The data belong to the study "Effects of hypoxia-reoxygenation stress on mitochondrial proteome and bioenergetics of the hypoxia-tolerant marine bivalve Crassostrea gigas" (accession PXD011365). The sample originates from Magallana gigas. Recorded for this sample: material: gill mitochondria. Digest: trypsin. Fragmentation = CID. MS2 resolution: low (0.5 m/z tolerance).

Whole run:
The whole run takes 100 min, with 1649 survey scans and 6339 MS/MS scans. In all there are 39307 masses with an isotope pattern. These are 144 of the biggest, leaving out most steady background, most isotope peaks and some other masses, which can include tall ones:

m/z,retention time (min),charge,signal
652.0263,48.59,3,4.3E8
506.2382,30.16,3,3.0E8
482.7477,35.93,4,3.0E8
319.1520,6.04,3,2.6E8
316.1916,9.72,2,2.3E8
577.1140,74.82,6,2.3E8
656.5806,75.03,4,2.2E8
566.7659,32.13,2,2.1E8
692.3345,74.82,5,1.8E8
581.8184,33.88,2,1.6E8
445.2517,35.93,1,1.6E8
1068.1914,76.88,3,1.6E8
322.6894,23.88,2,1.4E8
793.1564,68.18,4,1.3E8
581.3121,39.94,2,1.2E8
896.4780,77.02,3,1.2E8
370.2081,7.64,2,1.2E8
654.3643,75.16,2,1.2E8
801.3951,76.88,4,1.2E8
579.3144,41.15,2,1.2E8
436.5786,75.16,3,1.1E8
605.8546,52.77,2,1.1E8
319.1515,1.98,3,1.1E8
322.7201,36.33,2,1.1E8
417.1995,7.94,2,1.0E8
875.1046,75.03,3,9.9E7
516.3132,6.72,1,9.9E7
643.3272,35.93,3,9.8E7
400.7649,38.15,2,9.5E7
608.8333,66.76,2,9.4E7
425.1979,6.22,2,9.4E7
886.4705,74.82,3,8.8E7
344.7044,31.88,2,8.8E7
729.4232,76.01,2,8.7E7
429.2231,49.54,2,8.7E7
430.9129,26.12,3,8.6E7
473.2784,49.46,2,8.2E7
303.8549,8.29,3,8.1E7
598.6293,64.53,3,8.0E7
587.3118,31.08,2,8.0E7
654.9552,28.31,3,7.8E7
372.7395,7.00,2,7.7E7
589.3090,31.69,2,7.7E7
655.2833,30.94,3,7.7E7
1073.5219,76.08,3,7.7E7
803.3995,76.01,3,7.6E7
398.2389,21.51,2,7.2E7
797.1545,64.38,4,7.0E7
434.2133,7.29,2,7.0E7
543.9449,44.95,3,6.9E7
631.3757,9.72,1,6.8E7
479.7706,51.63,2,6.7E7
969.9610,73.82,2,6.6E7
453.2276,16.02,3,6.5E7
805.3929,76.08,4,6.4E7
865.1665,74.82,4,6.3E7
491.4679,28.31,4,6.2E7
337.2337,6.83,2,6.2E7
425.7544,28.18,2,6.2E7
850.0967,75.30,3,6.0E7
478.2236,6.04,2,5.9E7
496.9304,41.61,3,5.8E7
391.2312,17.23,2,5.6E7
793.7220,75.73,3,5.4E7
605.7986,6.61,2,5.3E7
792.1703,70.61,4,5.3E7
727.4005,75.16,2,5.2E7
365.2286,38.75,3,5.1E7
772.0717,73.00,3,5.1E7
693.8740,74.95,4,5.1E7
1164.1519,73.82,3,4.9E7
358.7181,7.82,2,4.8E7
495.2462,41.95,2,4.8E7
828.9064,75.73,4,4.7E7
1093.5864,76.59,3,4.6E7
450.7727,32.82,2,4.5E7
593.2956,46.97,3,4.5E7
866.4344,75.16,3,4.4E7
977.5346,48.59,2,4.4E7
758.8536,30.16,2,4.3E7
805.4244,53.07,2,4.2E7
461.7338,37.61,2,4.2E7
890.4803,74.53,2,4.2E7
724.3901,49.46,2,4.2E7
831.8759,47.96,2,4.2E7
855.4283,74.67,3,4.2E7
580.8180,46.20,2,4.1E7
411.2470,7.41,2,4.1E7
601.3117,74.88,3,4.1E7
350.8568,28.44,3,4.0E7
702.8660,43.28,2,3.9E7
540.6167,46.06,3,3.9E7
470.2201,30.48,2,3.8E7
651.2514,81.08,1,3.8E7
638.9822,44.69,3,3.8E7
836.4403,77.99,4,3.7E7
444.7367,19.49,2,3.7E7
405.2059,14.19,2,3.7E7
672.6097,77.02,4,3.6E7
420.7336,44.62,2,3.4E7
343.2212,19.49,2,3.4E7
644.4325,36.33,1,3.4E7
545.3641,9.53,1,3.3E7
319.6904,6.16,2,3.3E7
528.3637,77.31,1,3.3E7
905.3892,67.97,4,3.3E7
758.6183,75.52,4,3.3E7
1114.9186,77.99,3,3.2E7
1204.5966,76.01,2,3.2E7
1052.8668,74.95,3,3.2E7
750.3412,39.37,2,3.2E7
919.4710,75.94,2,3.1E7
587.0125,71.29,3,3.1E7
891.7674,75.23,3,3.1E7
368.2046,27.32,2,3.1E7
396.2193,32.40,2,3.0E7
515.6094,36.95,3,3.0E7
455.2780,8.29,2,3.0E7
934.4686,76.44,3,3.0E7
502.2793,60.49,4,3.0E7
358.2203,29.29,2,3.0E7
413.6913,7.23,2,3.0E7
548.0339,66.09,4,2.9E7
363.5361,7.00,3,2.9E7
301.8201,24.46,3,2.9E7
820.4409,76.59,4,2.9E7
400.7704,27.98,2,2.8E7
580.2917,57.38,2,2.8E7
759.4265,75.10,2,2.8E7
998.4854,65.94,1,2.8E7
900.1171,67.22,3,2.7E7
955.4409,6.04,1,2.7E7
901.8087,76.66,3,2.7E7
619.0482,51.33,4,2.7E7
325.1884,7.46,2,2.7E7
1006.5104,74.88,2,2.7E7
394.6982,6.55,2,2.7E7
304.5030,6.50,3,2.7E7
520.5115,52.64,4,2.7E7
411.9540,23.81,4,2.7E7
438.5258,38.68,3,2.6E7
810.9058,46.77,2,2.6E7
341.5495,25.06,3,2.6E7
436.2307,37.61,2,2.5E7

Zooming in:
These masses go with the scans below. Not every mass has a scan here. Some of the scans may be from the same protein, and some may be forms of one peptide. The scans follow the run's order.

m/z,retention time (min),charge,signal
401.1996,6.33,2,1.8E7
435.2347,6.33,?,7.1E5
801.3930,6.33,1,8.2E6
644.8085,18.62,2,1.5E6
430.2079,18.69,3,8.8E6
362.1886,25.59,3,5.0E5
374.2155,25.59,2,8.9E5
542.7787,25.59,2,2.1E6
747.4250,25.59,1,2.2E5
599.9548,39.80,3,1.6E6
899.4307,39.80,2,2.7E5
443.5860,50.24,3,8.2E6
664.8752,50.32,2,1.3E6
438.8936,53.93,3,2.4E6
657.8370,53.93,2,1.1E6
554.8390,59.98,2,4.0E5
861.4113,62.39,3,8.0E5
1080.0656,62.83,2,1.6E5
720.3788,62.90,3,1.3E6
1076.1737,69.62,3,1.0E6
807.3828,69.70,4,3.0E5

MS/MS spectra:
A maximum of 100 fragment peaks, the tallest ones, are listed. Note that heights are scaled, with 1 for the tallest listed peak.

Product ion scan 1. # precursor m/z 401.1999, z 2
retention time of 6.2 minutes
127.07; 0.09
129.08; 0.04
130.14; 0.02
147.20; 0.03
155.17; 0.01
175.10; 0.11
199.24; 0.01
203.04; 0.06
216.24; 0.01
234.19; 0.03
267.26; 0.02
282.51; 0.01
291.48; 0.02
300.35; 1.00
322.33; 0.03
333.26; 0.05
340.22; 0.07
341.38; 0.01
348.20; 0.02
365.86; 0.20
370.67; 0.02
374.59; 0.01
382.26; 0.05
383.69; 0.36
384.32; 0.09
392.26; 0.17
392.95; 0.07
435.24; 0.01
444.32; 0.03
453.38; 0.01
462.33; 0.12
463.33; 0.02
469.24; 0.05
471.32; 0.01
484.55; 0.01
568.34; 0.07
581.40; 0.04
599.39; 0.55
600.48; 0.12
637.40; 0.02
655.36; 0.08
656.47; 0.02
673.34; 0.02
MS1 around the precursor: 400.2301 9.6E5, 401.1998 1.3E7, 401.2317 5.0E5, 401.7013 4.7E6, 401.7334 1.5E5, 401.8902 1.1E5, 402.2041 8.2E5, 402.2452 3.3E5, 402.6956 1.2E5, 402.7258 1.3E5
Best match: AMHEVSK 0.99
Peak identities:
  129.08 y1-H2O
  147.20 y1
  175.10 a2
  203.04 b2
  234.19 y2
  300.35 y5 2+
  322.33 b3-H2O
  333.26 y3
  340.22 b3
  365.86 y6 2+
  392.26 precursor-H2O 2+
  444.32 y4-H2O
  462.33 y4
  463.33 y4 13C
  469.24 b4
  568.34 b5
  581.40 y5-H2O
  599.39 y5
  600.48 y5 13C
  637.40 b6-H2O
  655.36 b6
  656.47 b6 13C

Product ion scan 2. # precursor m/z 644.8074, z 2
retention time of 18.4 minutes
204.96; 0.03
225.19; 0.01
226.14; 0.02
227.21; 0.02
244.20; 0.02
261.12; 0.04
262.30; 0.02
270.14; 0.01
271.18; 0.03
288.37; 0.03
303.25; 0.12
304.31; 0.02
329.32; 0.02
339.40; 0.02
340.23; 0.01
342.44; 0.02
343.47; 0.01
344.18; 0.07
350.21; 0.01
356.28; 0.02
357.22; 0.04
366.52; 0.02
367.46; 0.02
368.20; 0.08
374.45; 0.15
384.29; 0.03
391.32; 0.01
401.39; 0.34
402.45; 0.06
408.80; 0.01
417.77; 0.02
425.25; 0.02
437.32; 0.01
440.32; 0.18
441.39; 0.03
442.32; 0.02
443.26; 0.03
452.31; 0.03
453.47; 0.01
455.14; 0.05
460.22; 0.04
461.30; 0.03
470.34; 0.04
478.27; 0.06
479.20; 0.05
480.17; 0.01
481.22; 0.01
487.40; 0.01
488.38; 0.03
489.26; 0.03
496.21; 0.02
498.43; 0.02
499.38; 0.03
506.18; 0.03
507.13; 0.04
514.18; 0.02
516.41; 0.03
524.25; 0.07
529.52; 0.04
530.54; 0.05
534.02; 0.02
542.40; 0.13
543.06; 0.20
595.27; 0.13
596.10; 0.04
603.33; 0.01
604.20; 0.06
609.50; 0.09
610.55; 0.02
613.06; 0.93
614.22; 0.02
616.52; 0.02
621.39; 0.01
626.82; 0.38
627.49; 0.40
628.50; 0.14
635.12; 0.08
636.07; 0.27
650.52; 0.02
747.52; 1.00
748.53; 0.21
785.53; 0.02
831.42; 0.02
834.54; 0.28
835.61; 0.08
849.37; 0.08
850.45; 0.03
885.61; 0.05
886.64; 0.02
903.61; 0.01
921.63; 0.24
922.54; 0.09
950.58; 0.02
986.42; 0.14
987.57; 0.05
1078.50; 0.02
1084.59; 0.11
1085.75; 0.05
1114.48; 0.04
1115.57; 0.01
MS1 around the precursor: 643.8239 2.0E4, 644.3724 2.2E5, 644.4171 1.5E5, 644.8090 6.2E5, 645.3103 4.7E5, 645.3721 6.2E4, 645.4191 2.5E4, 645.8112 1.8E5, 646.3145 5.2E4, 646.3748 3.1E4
Best match: GM(ox)YSSPPIHGAR 0.99
Peak identities:
  303.25 y3
  368.20 b3
  374.45 y7 2+
  417.77 y8 2+
  440.32 y4
  441.39 y4 13C
  455.14 b4
  524.25 b5-H2O
  542.40 b5
  543.06 y10 2+
  636.07 precursor-H2O 2+
  747.52 y7
  748.53 y7 13C
  834.54 y8
  835.61 y8 13C
  849.37 b8
  850.45 b8 13C
  921.63 y9
  922.54 y9 13C
  986.42 b9
  987.57 b9 13C
  1084.59 y10
  1085.75 y10 13C
  1114.48 b11
  1115.57 b11 13C

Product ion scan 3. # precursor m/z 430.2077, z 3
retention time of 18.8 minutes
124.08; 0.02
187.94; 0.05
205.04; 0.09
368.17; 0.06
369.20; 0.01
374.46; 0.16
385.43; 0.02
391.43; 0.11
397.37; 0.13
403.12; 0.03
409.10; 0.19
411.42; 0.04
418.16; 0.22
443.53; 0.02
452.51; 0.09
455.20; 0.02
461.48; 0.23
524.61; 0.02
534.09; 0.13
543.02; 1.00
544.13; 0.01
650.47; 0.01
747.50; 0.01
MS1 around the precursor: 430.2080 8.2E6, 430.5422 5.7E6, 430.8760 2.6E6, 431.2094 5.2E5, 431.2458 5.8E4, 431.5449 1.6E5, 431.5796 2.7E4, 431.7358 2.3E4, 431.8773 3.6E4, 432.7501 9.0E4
The same neutral mass as scan 2, at another charge and at about the same time. The peaks in common include that scan's b3, b4, y7, y7 2+, y8 2+ and y10 2+.
Best match: GM(ox)YSSPPIHGAR 0.90
Peak identities:
  205.04 b2
  368.17 b3
  369.20 b3 13C
  374.46 y7 2+
  409.10 y8-H2O 2+ or y8-NH3 2+
  411.42 y11 3+
  418.16 y8 2+
  452.51 y9-H2O 2+
  455.20 b4
  461.48 y9 2+
  534.09 y10-H2O 2+
  543.02 y10 2+
  650.47 y6
  747.50 y7

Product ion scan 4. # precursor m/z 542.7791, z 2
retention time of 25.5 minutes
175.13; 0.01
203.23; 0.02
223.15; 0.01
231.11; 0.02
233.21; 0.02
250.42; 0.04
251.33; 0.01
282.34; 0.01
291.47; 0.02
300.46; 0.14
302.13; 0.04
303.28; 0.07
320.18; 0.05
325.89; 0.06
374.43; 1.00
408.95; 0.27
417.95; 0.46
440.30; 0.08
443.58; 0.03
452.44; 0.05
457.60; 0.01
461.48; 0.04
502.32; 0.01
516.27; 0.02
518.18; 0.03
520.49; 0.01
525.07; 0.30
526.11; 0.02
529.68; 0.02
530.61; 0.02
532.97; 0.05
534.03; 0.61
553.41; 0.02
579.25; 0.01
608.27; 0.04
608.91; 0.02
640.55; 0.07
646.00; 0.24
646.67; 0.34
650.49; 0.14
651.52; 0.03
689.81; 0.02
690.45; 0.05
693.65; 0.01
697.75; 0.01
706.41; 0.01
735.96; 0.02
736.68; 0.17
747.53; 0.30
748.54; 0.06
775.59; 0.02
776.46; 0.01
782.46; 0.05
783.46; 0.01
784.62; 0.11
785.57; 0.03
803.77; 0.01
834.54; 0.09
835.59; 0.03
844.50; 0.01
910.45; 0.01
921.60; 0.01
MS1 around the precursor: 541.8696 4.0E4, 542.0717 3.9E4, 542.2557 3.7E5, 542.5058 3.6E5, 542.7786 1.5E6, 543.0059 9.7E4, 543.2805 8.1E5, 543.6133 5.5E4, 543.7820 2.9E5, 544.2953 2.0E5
Against scan 2, this peptide measures about 204.06 Da lighter. Recurring here: that scan's y3, y4, y7, y7 2+, y8 and y8 2+. Moved by the same mass: that scan's b9 to 782.46 (b7 here).
Best match: YSSPPIHGAR 0.99
Peak identities:
  233.21 b2-H2O
  303.28 y3
  320.18 b3-H2O
  325.89 y6 2+
  374.43 y7 2+
  408.95 y8-H2O 2+
  417.95 y8 2+
  440.30 y4
  461.48 y9 2+
  534.03 precursor-H2O 2+
  650.49 y6
  651.52 y6 13C
  747.53 y7
  748.54 y7 13C
  782.46 b7
  783.46 b7 13C
  834.54 y8
  835.59 y8 13C

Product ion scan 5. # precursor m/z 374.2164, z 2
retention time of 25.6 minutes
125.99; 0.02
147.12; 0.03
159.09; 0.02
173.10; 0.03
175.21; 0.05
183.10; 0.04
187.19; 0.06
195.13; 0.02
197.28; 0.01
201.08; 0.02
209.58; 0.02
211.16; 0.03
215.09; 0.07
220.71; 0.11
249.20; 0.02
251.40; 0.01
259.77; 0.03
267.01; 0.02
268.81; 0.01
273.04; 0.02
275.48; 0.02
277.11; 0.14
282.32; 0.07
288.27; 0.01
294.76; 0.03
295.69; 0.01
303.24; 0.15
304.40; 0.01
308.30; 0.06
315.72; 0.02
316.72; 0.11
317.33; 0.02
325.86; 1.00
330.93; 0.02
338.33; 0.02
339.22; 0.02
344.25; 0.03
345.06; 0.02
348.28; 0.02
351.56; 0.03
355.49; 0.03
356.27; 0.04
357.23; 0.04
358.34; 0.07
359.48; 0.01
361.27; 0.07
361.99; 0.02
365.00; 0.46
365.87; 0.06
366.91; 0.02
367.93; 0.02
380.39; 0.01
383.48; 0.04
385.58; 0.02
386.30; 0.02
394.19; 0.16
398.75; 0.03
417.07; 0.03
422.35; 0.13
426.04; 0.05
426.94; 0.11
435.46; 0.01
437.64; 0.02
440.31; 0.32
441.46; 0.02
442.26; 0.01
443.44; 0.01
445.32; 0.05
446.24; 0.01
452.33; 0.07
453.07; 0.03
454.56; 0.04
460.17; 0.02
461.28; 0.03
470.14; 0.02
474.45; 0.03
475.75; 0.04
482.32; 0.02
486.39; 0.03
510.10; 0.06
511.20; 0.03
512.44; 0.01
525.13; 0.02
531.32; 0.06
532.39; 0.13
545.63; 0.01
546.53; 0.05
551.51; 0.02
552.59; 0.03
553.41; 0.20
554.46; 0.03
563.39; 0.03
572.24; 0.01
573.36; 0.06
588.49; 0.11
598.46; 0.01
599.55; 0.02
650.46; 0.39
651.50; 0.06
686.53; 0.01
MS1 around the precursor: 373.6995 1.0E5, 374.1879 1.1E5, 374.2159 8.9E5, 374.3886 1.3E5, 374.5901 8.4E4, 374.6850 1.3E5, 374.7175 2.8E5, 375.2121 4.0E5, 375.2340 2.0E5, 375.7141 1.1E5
Relative to scan 4, the neutral mass is about 337.13 Da lighter. The two peak together, so the shorter may have broken off the longer in the ion source. Recurring here: that scan's y3, y4, y6 and y6 2+. Moved by the same mass: that scan's b7 to 445.32 (b4 here).
Best match: PPIHGAR 0.98
Peak identities:
  175.21 y1
  195.13 b2
  220.71 y4 2+
  277.11 y5 2+
  303.24 y3
  308.30 b3
  325.86 y6 2+
  365.00 precursor-H2O 2+
  440.31 y4
  441.46 y4 13C
  445.32 b4
  446.24 b4 13C
  553.41 y5
  554.46 y5 13C
  573.36 b6
  650.46 y6
  651.50 y6 13C

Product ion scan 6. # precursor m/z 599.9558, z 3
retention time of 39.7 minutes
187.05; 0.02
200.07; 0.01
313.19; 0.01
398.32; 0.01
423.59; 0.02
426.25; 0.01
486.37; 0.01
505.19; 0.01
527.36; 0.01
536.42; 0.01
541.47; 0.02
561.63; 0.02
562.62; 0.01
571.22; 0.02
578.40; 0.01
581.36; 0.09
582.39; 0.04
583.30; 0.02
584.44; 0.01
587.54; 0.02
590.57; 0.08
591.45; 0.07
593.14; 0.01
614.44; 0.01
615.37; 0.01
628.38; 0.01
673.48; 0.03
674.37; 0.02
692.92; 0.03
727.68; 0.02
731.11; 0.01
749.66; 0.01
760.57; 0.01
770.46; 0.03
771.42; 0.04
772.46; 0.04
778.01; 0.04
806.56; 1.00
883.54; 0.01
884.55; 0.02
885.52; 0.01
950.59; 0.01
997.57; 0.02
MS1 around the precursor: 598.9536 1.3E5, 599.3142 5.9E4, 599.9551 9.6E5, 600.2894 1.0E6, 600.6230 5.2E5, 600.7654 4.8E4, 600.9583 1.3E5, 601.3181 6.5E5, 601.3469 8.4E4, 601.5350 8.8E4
Best match: SVGGLESEEDYPYKPK 0.90
Peak identities:
  571.22 y15 3+
  692.92 y11 2+
  806.56 y14 2+

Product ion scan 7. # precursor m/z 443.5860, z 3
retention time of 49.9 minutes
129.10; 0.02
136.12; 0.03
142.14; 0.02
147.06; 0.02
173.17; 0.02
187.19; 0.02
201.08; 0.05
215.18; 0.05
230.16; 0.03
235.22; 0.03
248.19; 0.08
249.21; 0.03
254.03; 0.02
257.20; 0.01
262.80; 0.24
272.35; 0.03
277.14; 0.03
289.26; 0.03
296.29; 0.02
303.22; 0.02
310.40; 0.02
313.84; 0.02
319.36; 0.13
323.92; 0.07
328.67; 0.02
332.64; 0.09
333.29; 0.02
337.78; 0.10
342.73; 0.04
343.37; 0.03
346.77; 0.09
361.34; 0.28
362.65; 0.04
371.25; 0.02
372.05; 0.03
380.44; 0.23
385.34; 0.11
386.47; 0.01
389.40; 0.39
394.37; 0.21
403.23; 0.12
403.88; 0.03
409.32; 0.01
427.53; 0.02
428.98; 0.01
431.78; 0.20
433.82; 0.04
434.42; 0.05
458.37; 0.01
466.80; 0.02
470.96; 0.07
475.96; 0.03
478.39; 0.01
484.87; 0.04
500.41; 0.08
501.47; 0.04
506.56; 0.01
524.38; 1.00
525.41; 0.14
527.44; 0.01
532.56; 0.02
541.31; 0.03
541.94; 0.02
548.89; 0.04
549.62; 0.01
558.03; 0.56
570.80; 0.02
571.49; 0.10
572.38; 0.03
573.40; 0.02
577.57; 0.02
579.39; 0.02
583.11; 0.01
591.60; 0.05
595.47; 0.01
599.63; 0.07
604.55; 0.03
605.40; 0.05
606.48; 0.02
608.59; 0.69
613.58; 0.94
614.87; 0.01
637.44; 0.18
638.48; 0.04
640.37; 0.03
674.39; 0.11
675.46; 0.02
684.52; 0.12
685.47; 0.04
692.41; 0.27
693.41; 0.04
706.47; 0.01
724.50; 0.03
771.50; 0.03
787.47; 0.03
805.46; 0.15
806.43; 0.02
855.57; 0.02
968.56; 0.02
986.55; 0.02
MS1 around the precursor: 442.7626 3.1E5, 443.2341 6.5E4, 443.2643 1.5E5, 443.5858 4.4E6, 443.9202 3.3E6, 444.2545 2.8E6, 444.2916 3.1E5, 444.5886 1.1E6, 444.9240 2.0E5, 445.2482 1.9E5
Best match: LTKDFSIYLTK 0.99
Peak identities:
  136.12 Y immonium
  187.19 a2
  215.18 b2
  248.19 y2
  262.80 y4 2+
  319.36 y5 2+
  337.78 b6-H2O 2+
  346.77 b6 2+
  361.34 y3
  394.37 b7-H2O 2+
  403.23 b7 2+
  524.38 y4
  525.41 y4 13C
  541.31 b9 2+
  558.03 y9 2+
  605.40 b5
  606.48 b5 13C
  608.59 y10 2+
  637.44 y5
  638.48 y5 13C
  674.39 b6-H2O
  675.46 b6-H2O 13C
  692.41 b6
  693.41 b6 13C
  724.50 y6
  787.47 b7-H2O
  805.46 b7
  806.43 b7 13C

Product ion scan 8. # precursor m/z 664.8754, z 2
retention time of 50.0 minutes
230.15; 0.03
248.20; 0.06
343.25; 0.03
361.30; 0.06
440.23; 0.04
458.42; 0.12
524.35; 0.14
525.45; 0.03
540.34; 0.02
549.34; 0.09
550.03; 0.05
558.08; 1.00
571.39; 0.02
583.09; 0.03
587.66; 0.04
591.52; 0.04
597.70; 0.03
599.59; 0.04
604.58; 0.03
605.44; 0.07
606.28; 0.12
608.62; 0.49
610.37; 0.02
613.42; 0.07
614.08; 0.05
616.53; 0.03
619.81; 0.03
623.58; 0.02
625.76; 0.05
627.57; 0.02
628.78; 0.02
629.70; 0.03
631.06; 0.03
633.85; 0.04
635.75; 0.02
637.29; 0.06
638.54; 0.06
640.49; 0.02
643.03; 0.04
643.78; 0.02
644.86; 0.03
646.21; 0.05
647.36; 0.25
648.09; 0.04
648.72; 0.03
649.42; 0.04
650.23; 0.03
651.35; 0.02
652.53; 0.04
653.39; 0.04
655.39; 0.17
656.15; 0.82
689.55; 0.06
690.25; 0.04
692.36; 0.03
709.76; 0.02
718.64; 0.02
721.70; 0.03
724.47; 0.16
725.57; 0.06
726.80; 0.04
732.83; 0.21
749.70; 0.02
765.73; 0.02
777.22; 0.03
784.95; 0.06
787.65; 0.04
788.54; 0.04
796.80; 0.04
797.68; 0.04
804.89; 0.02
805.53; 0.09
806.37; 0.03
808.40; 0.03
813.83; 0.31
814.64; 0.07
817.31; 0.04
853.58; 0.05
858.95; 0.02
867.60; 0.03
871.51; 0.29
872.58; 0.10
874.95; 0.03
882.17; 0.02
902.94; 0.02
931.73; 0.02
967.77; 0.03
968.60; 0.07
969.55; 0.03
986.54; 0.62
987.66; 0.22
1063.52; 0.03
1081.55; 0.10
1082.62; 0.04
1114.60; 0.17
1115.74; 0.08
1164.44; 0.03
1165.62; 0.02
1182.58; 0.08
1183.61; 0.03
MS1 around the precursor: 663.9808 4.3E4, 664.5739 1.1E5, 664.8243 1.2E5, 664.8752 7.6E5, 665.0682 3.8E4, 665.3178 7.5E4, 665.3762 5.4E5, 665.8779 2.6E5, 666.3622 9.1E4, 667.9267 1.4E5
The same neutral mass as scan 7, at another charge and at about the same time. The peaks in common include scan 7's b6, b7, y2, y3, y4, y6, y9 2+ and y10 2+.
Best match: LTKDFSIYLTK 0.99
Peak identities:
  230.15 y2-H2O
  248.20 y2
  361.30 y3
  440.23 b4-H2O
  458.42 b4
  524.35 y4
  525.45 y4 13C
  558.08 y9 2+
  605.44 b5
  608.62 y10 2+
  656.15 precursor-H2O 2+
  692.36 b6
  724.47 y6
  725.57 y6 13C
  805.53 b7
  806.37 b7 13C
  853.58 y7-H2O
  871.51 y7
  872.58 y7 13C
  986.54 y8
  987.66 y8 13C
  1081.55 b9
  1082.62 b9 13C
  1114.60 y9
  1115.74 y9 13C
  1182.58 b10
  1183.61 b10 13C

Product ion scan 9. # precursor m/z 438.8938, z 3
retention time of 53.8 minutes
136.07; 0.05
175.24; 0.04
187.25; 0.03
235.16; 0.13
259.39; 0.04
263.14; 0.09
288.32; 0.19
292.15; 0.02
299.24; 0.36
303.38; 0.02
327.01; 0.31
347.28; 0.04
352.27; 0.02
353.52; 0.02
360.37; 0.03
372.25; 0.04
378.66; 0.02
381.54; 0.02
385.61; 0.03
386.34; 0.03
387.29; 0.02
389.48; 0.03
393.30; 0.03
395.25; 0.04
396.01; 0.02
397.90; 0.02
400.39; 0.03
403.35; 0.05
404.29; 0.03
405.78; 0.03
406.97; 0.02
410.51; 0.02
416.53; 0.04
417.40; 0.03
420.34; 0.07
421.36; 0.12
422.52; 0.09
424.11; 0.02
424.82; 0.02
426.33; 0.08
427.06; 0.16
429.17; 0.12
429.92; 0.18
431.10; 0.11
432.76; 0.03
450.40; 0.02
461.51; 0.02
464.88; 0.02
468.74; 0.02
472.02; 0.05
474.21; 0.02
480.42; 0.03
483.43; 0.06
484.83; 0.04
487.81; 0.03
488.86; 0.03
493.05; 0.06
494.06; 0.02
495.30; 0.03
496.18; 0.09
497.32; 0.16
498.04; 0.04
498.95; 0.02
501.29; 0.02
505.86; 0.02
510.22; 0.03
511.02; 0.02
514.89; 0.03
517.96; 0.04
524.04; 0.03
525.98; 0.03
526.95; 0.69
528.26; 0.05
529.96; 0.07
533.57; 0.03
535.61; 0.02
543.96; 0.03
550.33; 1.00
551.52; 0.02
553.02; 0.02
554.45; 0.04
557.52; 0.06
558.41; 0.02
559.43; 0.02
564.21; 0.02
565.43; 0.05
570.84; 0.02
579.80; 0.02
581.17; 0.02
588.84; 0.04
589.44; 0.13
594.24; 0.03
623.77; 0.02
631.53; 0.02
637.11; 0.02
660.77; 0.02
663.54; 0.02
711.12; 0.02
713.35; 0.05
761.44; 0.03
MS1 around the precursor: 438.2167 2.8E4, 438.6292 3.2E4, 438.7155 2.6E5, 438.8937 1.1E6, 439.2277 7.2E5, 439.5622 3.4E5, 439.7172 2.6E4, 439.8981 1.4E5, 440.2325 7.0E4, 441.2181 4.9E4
Best match: DFSIYLTKDGR 0.80; else other 0.20
Peak identities:
  136.07 Y immonium
  175.24 y1
  235.16 a2
  263.14 b2
  347.28 y3
  427.06 y7 2+
  526.95 y9 2+

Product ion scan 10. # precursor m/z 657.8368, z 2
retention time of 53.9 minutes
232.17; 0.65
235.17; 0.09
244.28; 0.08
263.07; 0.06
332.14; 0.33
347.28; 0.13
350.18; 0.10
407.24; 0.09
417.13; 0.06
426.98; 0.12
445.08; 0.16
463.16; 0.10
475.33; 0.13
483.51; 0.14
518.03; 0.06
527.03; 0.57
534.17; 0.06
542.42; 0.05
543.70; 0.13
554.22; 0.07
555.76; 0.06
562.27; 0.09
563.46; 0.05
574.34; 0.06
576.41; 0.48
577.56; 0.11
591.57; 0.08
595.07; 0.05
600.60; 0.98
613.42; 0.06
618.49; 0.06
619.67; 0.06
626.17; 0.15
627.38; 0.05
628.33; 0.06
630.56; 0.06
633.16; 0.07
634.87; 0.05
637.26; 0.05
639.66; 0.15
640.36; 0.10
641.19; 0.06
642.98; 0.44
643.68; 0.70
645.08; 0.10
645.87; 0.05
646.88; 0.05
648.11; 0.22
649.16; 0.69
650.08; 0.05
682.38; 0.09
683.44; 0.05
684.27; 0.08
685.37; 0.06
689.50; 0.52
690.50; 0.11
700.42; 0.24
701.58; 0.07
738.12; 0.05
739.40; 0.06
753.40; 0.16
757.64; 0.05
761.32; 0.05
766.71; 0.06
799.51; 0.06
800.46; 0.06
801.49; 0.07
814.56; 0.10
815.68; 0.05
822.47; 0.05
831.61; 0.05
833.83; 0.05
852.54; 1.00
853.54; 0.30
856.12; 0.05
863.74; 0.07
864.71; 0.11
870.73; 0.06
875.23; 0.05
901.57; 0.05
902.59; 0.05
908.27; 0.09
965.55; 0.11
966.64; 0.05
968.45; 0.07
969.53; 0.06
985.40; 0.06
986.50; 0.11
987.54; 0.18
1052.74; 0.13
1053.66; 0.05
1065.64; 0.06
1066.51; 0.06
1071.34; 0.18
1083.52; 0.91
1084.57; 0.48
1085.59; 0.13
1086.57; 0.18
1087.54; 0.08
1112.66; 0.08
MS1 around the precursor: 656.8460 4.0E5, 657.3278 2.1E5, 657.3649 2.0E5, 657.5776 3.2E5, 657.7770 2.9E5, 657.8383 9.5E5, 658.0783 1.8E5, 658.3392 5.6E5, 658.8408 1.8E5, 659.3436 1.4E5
Best match: DFSIYLTKDGR 0.99
Peak identities:
  232.17 y2
  235.17 a2
  332.14 b3-H2O
  347.28 y3
  350.18 b3
  426.98 y7 2+
  463.16 b4
  475.33 y4
  483.51 y8 2+
  527.03 y9 2+
  576.41 y5
  577.56 y5 13C
  591.57 y10-H2O 2+
  600.60 y10 2+
  649.16 precursor-H2O 2+
  689.50 y6
  690.50 y6 13C
  739.40 b6
  822.47 b7-H2O
  852.54 y7
  853.54 y7 13C
  965.55 y8
  966.64 y8 13C
  1052.74 y9
  1053.66 y9 13C
  1065.64 b9-H2O
  1083.52 b9
  1084.57 b9 13C
  1112.66 a10

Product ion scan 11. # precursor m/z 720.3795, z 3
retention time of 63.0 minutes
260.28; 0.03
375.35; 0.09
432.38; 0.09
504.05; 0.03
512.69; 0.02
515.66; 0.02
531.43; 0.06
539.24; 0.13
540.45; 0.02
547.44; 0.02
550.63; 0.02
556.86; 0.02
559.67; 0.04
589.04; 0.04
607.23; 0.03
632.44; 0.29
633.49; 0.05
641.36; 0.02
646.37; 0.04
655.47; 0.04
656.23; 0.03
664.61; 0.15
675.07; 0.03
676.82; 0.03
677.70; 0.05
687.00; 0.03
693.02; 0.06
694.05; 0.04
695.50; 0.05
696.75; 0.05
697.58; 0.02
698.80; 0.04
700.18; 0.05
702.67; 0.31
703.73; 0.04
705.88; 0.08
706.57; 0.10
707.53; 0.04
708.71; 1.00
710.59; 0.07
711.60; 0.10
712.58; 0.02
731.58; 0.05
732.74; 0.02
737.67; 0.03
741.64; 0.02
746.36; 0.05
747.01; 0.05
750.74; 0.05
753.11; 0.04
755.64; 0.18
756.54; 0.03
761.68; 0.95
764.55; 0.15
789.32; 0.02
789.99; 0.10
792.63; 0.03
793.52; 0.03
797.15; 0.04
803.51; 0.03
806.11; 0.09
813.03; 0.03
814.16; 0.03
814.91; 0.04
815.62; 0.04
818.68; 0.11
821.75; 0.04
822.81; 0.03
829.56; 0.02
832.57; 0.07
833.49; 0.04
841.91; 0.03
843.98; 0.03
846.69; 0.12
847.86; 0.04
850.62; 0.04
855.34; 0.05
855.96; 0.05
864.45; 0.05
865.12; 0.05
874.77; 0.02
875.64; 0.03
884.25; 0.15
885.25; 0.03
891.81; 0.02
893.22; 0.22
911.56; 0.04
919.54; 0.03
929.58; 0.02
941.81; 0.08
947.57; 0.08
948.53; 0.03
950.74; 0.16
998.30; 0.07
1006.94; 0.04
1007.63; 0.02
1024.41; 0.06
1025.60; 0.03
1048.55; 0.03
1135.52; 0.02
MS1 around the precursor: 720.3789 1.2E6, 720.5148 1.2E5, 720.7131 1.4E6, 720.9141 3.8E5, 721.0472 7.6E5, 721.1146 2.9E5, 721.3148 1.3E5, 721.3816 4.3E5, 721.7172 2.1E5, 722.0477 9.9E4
Best match: YGTGSLKGFLSTDTVTVGDIK 0.99
Peak identities:
  260.28 y2
  375.35 y3
  432.38 y4
  531.43 y5
  632.44 y6
  633.49 y6 13C
  664.61 b13 2+
  731.58 y7
  732.74 y7 13C
  755.64 b15-H2O 2+
  764.55 b8 or b15 2+
  806.11 b16-H2O 2+
  832.57 y8
  833.49 y8 13C
  884.25 b18-H2O 2+
  893.22 b18 2+
  911.56 b9
  929.58 y9-H2O
  941.81 b19-H2O 2+
  947.57 y9
  948.53 y9 13C
  950.74 b19 2+

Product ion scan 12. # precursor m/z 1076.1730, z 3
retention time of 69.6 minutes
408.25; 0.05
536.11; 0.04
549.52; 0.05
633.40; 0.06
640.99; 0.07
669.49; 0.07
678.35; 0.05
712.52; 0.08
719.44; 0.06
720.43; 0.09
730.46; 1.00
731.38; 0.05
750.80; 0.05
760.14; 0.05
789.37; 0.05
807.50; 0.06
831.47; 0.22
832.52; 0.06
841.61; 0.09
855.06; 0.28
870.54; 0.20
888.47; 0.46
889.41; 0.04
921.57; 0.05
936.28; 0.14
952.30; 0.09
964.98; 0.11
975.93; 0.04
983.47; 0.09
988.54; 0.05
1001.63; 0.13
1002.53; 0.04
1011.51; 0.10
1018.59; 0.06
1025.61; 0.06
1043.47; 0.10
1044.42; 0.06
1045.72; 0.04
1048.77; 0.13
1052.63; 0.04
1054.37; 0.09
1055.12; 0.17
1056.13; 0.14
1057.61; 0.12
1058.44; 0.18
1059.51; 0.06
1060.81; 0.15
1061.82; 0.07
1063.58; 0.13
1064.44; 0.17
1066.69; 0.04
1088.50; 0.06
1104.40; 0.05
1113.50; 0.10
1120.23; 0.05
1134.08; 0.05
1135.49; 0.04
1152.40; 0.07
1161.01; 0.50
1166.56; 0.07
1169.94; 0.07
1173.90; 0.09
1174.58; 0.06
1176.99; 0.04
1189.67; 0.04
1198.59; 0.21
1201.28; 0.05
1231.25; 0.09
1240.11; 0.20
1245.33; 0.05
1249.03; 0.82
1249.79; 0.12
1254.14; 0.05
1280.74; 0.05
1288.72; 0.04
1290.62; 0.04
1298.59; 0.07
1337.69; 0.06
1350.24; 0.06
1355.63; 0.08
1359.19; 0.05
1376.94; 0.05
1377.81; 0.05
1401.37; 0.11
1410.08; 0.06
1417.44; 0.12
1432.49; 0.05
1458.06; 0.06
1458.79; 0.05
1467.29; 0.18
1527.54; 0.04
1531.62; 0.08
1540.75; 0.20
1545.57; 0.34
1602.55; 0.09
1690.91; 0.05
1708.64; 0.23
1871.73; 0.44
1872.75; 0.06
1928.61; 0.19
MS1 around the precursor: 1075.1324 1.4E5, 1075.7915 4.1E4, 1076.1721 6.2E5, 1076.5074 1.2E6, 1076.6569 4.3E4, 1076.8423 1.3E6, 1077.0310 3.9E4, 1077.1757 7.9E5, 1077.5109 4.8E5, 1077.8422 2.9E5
Best match: GPEPEPLSNYM(ox)DAQYYGPISIGTPPQNFK 0.99
Peak identities:
  408.25 y3
  536.11 y4
  633.40 y5
  678.35 y13 2+
  720.43 b7
  730.46 y6
  731.38 y6 13C
  760.14 y14 2+
  789.37 b8-H2O
  807.50 b8
  831.47 y7
  832.52 y7 13C
  841.61 y15 2+
  855.06 b15 2+
  870.54 y8-H2O
  888.47 y8
  889.41 y8 13C
  921.57 b9
  936.28 b16 2+
  964.98 b17 2+
  983.47 y9-H2O
  1001.63 y9
  1002.53 y9 13C
  1088.50 y10
  1113.50 b20 2+
  1161.01 b21-H2O 2+
  1169.94 b21 2+
  1198.59 b22 2+
  1231.25 b11
  1240.11 b23-H2O 2+
  1249.03 b23 2+
  1254.14 y22 2+
  1280.74 y12-H2O
  1298.59 y12
  1355.63 y13
  1359.19 y24 2+
  1401.37 b26-H2O 2+
  1410.08 b26 2+
  1417.44 b13
  1467.29 b27 2+
  1531.62 b28-H2O 2+
  1540.75 b28 2+
  1545.57 b14
  1708.64 b15
  1871.73 b16
  1872.75 b16 13C
  1928.61 b17

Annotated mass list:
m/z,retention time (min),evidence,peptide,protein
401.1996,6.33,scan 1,AMHEVSK,Aspartate aminotransferase (A0A8W8JXT7)
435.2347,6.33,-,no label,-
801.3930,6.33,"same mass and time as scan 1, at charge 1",AMHEVSK,Aspartate aminotransferase (A0A8W8JXT7)
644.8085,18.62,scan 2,GM(ox)YSSPPIHGAR,Aspartate aminotransferase (A0A8W8JXT7)
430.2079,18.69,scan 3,GM(ox)YSSPPIHGAR,Aspartate aminotransferase (A0A8W8JXT7)
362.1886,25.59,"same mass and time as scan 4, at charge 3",YSSPPIHGAR,Aspartate aminotransferase (A0A8W8JXT7)
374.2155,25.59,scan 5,PPIHGAR,Aspartate aminotransferase (A0A8W8JXT7)
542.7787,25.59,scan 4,YSSPPIHGAR,Aspartate aminotransferase (A0A8W8JXT7)
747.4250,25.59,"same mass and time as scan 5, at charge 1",PPIHGAR,Aspartate aminotransferase (A0A8W8JXT7)
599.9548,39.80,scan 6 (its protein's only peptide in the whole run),SVGGLESEEDYPYKPK,Cathepsin L (A0A8W8J5G8) (rests on one peptide)
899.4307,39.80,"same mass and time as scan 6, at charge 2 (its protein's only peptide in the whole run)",SVGGLESEEDYPYKPK,Cathepsin L (A0A8W8J5G8) (rests on one peptide)
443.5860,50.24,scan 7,LTKDFSIYLTK,Aspartate aminotransferase (A0A8W8JXT7)
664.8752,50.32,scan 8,LTKDFSIYLTK,Aspartate aminotransferase (A0A8W8JXT7)
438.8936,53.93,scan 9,DFSIYLTKDGR (uncertain),"Aspartate aminotransferase (A0A8W8JXT7), if the peptide is right"
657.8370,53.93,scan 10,DFSIYLTKDGR,Aspartate aminotransferase (A0A8W8JXT7)
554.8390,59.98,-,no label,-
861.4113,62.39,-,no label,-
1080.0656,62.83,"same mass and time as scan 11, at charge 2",YGTGSLKGFLSTDTVTVGDIK,Lysosomal aspartic protease (K1P5Z3)
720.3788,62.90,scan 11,YGTGSLKGFLSTDTVTVGDIK,Lysosomal aspartic protease (K1P5Z3)
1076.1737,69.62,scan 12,GPEPEPLSNYM(ox)DAQYYGPISIGTPPQNFK,Lysosomal aspartic protease (K1P5Z3)
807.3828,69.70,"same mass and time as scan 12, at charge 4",GPEPEPLSNYM(ox)DAQYYGPISIGTPPQNFK,Lysosomal aspartic protease (K1P5Z3)

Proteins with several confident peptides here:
- Scans 1, 2, 3, 4, 5, 7, 8 and 10: 6 peptides of Aspartate aminotransferase (A0A8W8JXT7, Magallana gigas). These scans cover residues 313-324, 393-406 and 423-429 of its 429 residues. Scan 9 may belong here too.
- Scans 11 and 12: 2 peptides of Lysosomal aspartic protease (CGI_10009991, K1P5Z3, Magallana gigas). These scans cover residues 56-84 and 133-153 of its 439 residues.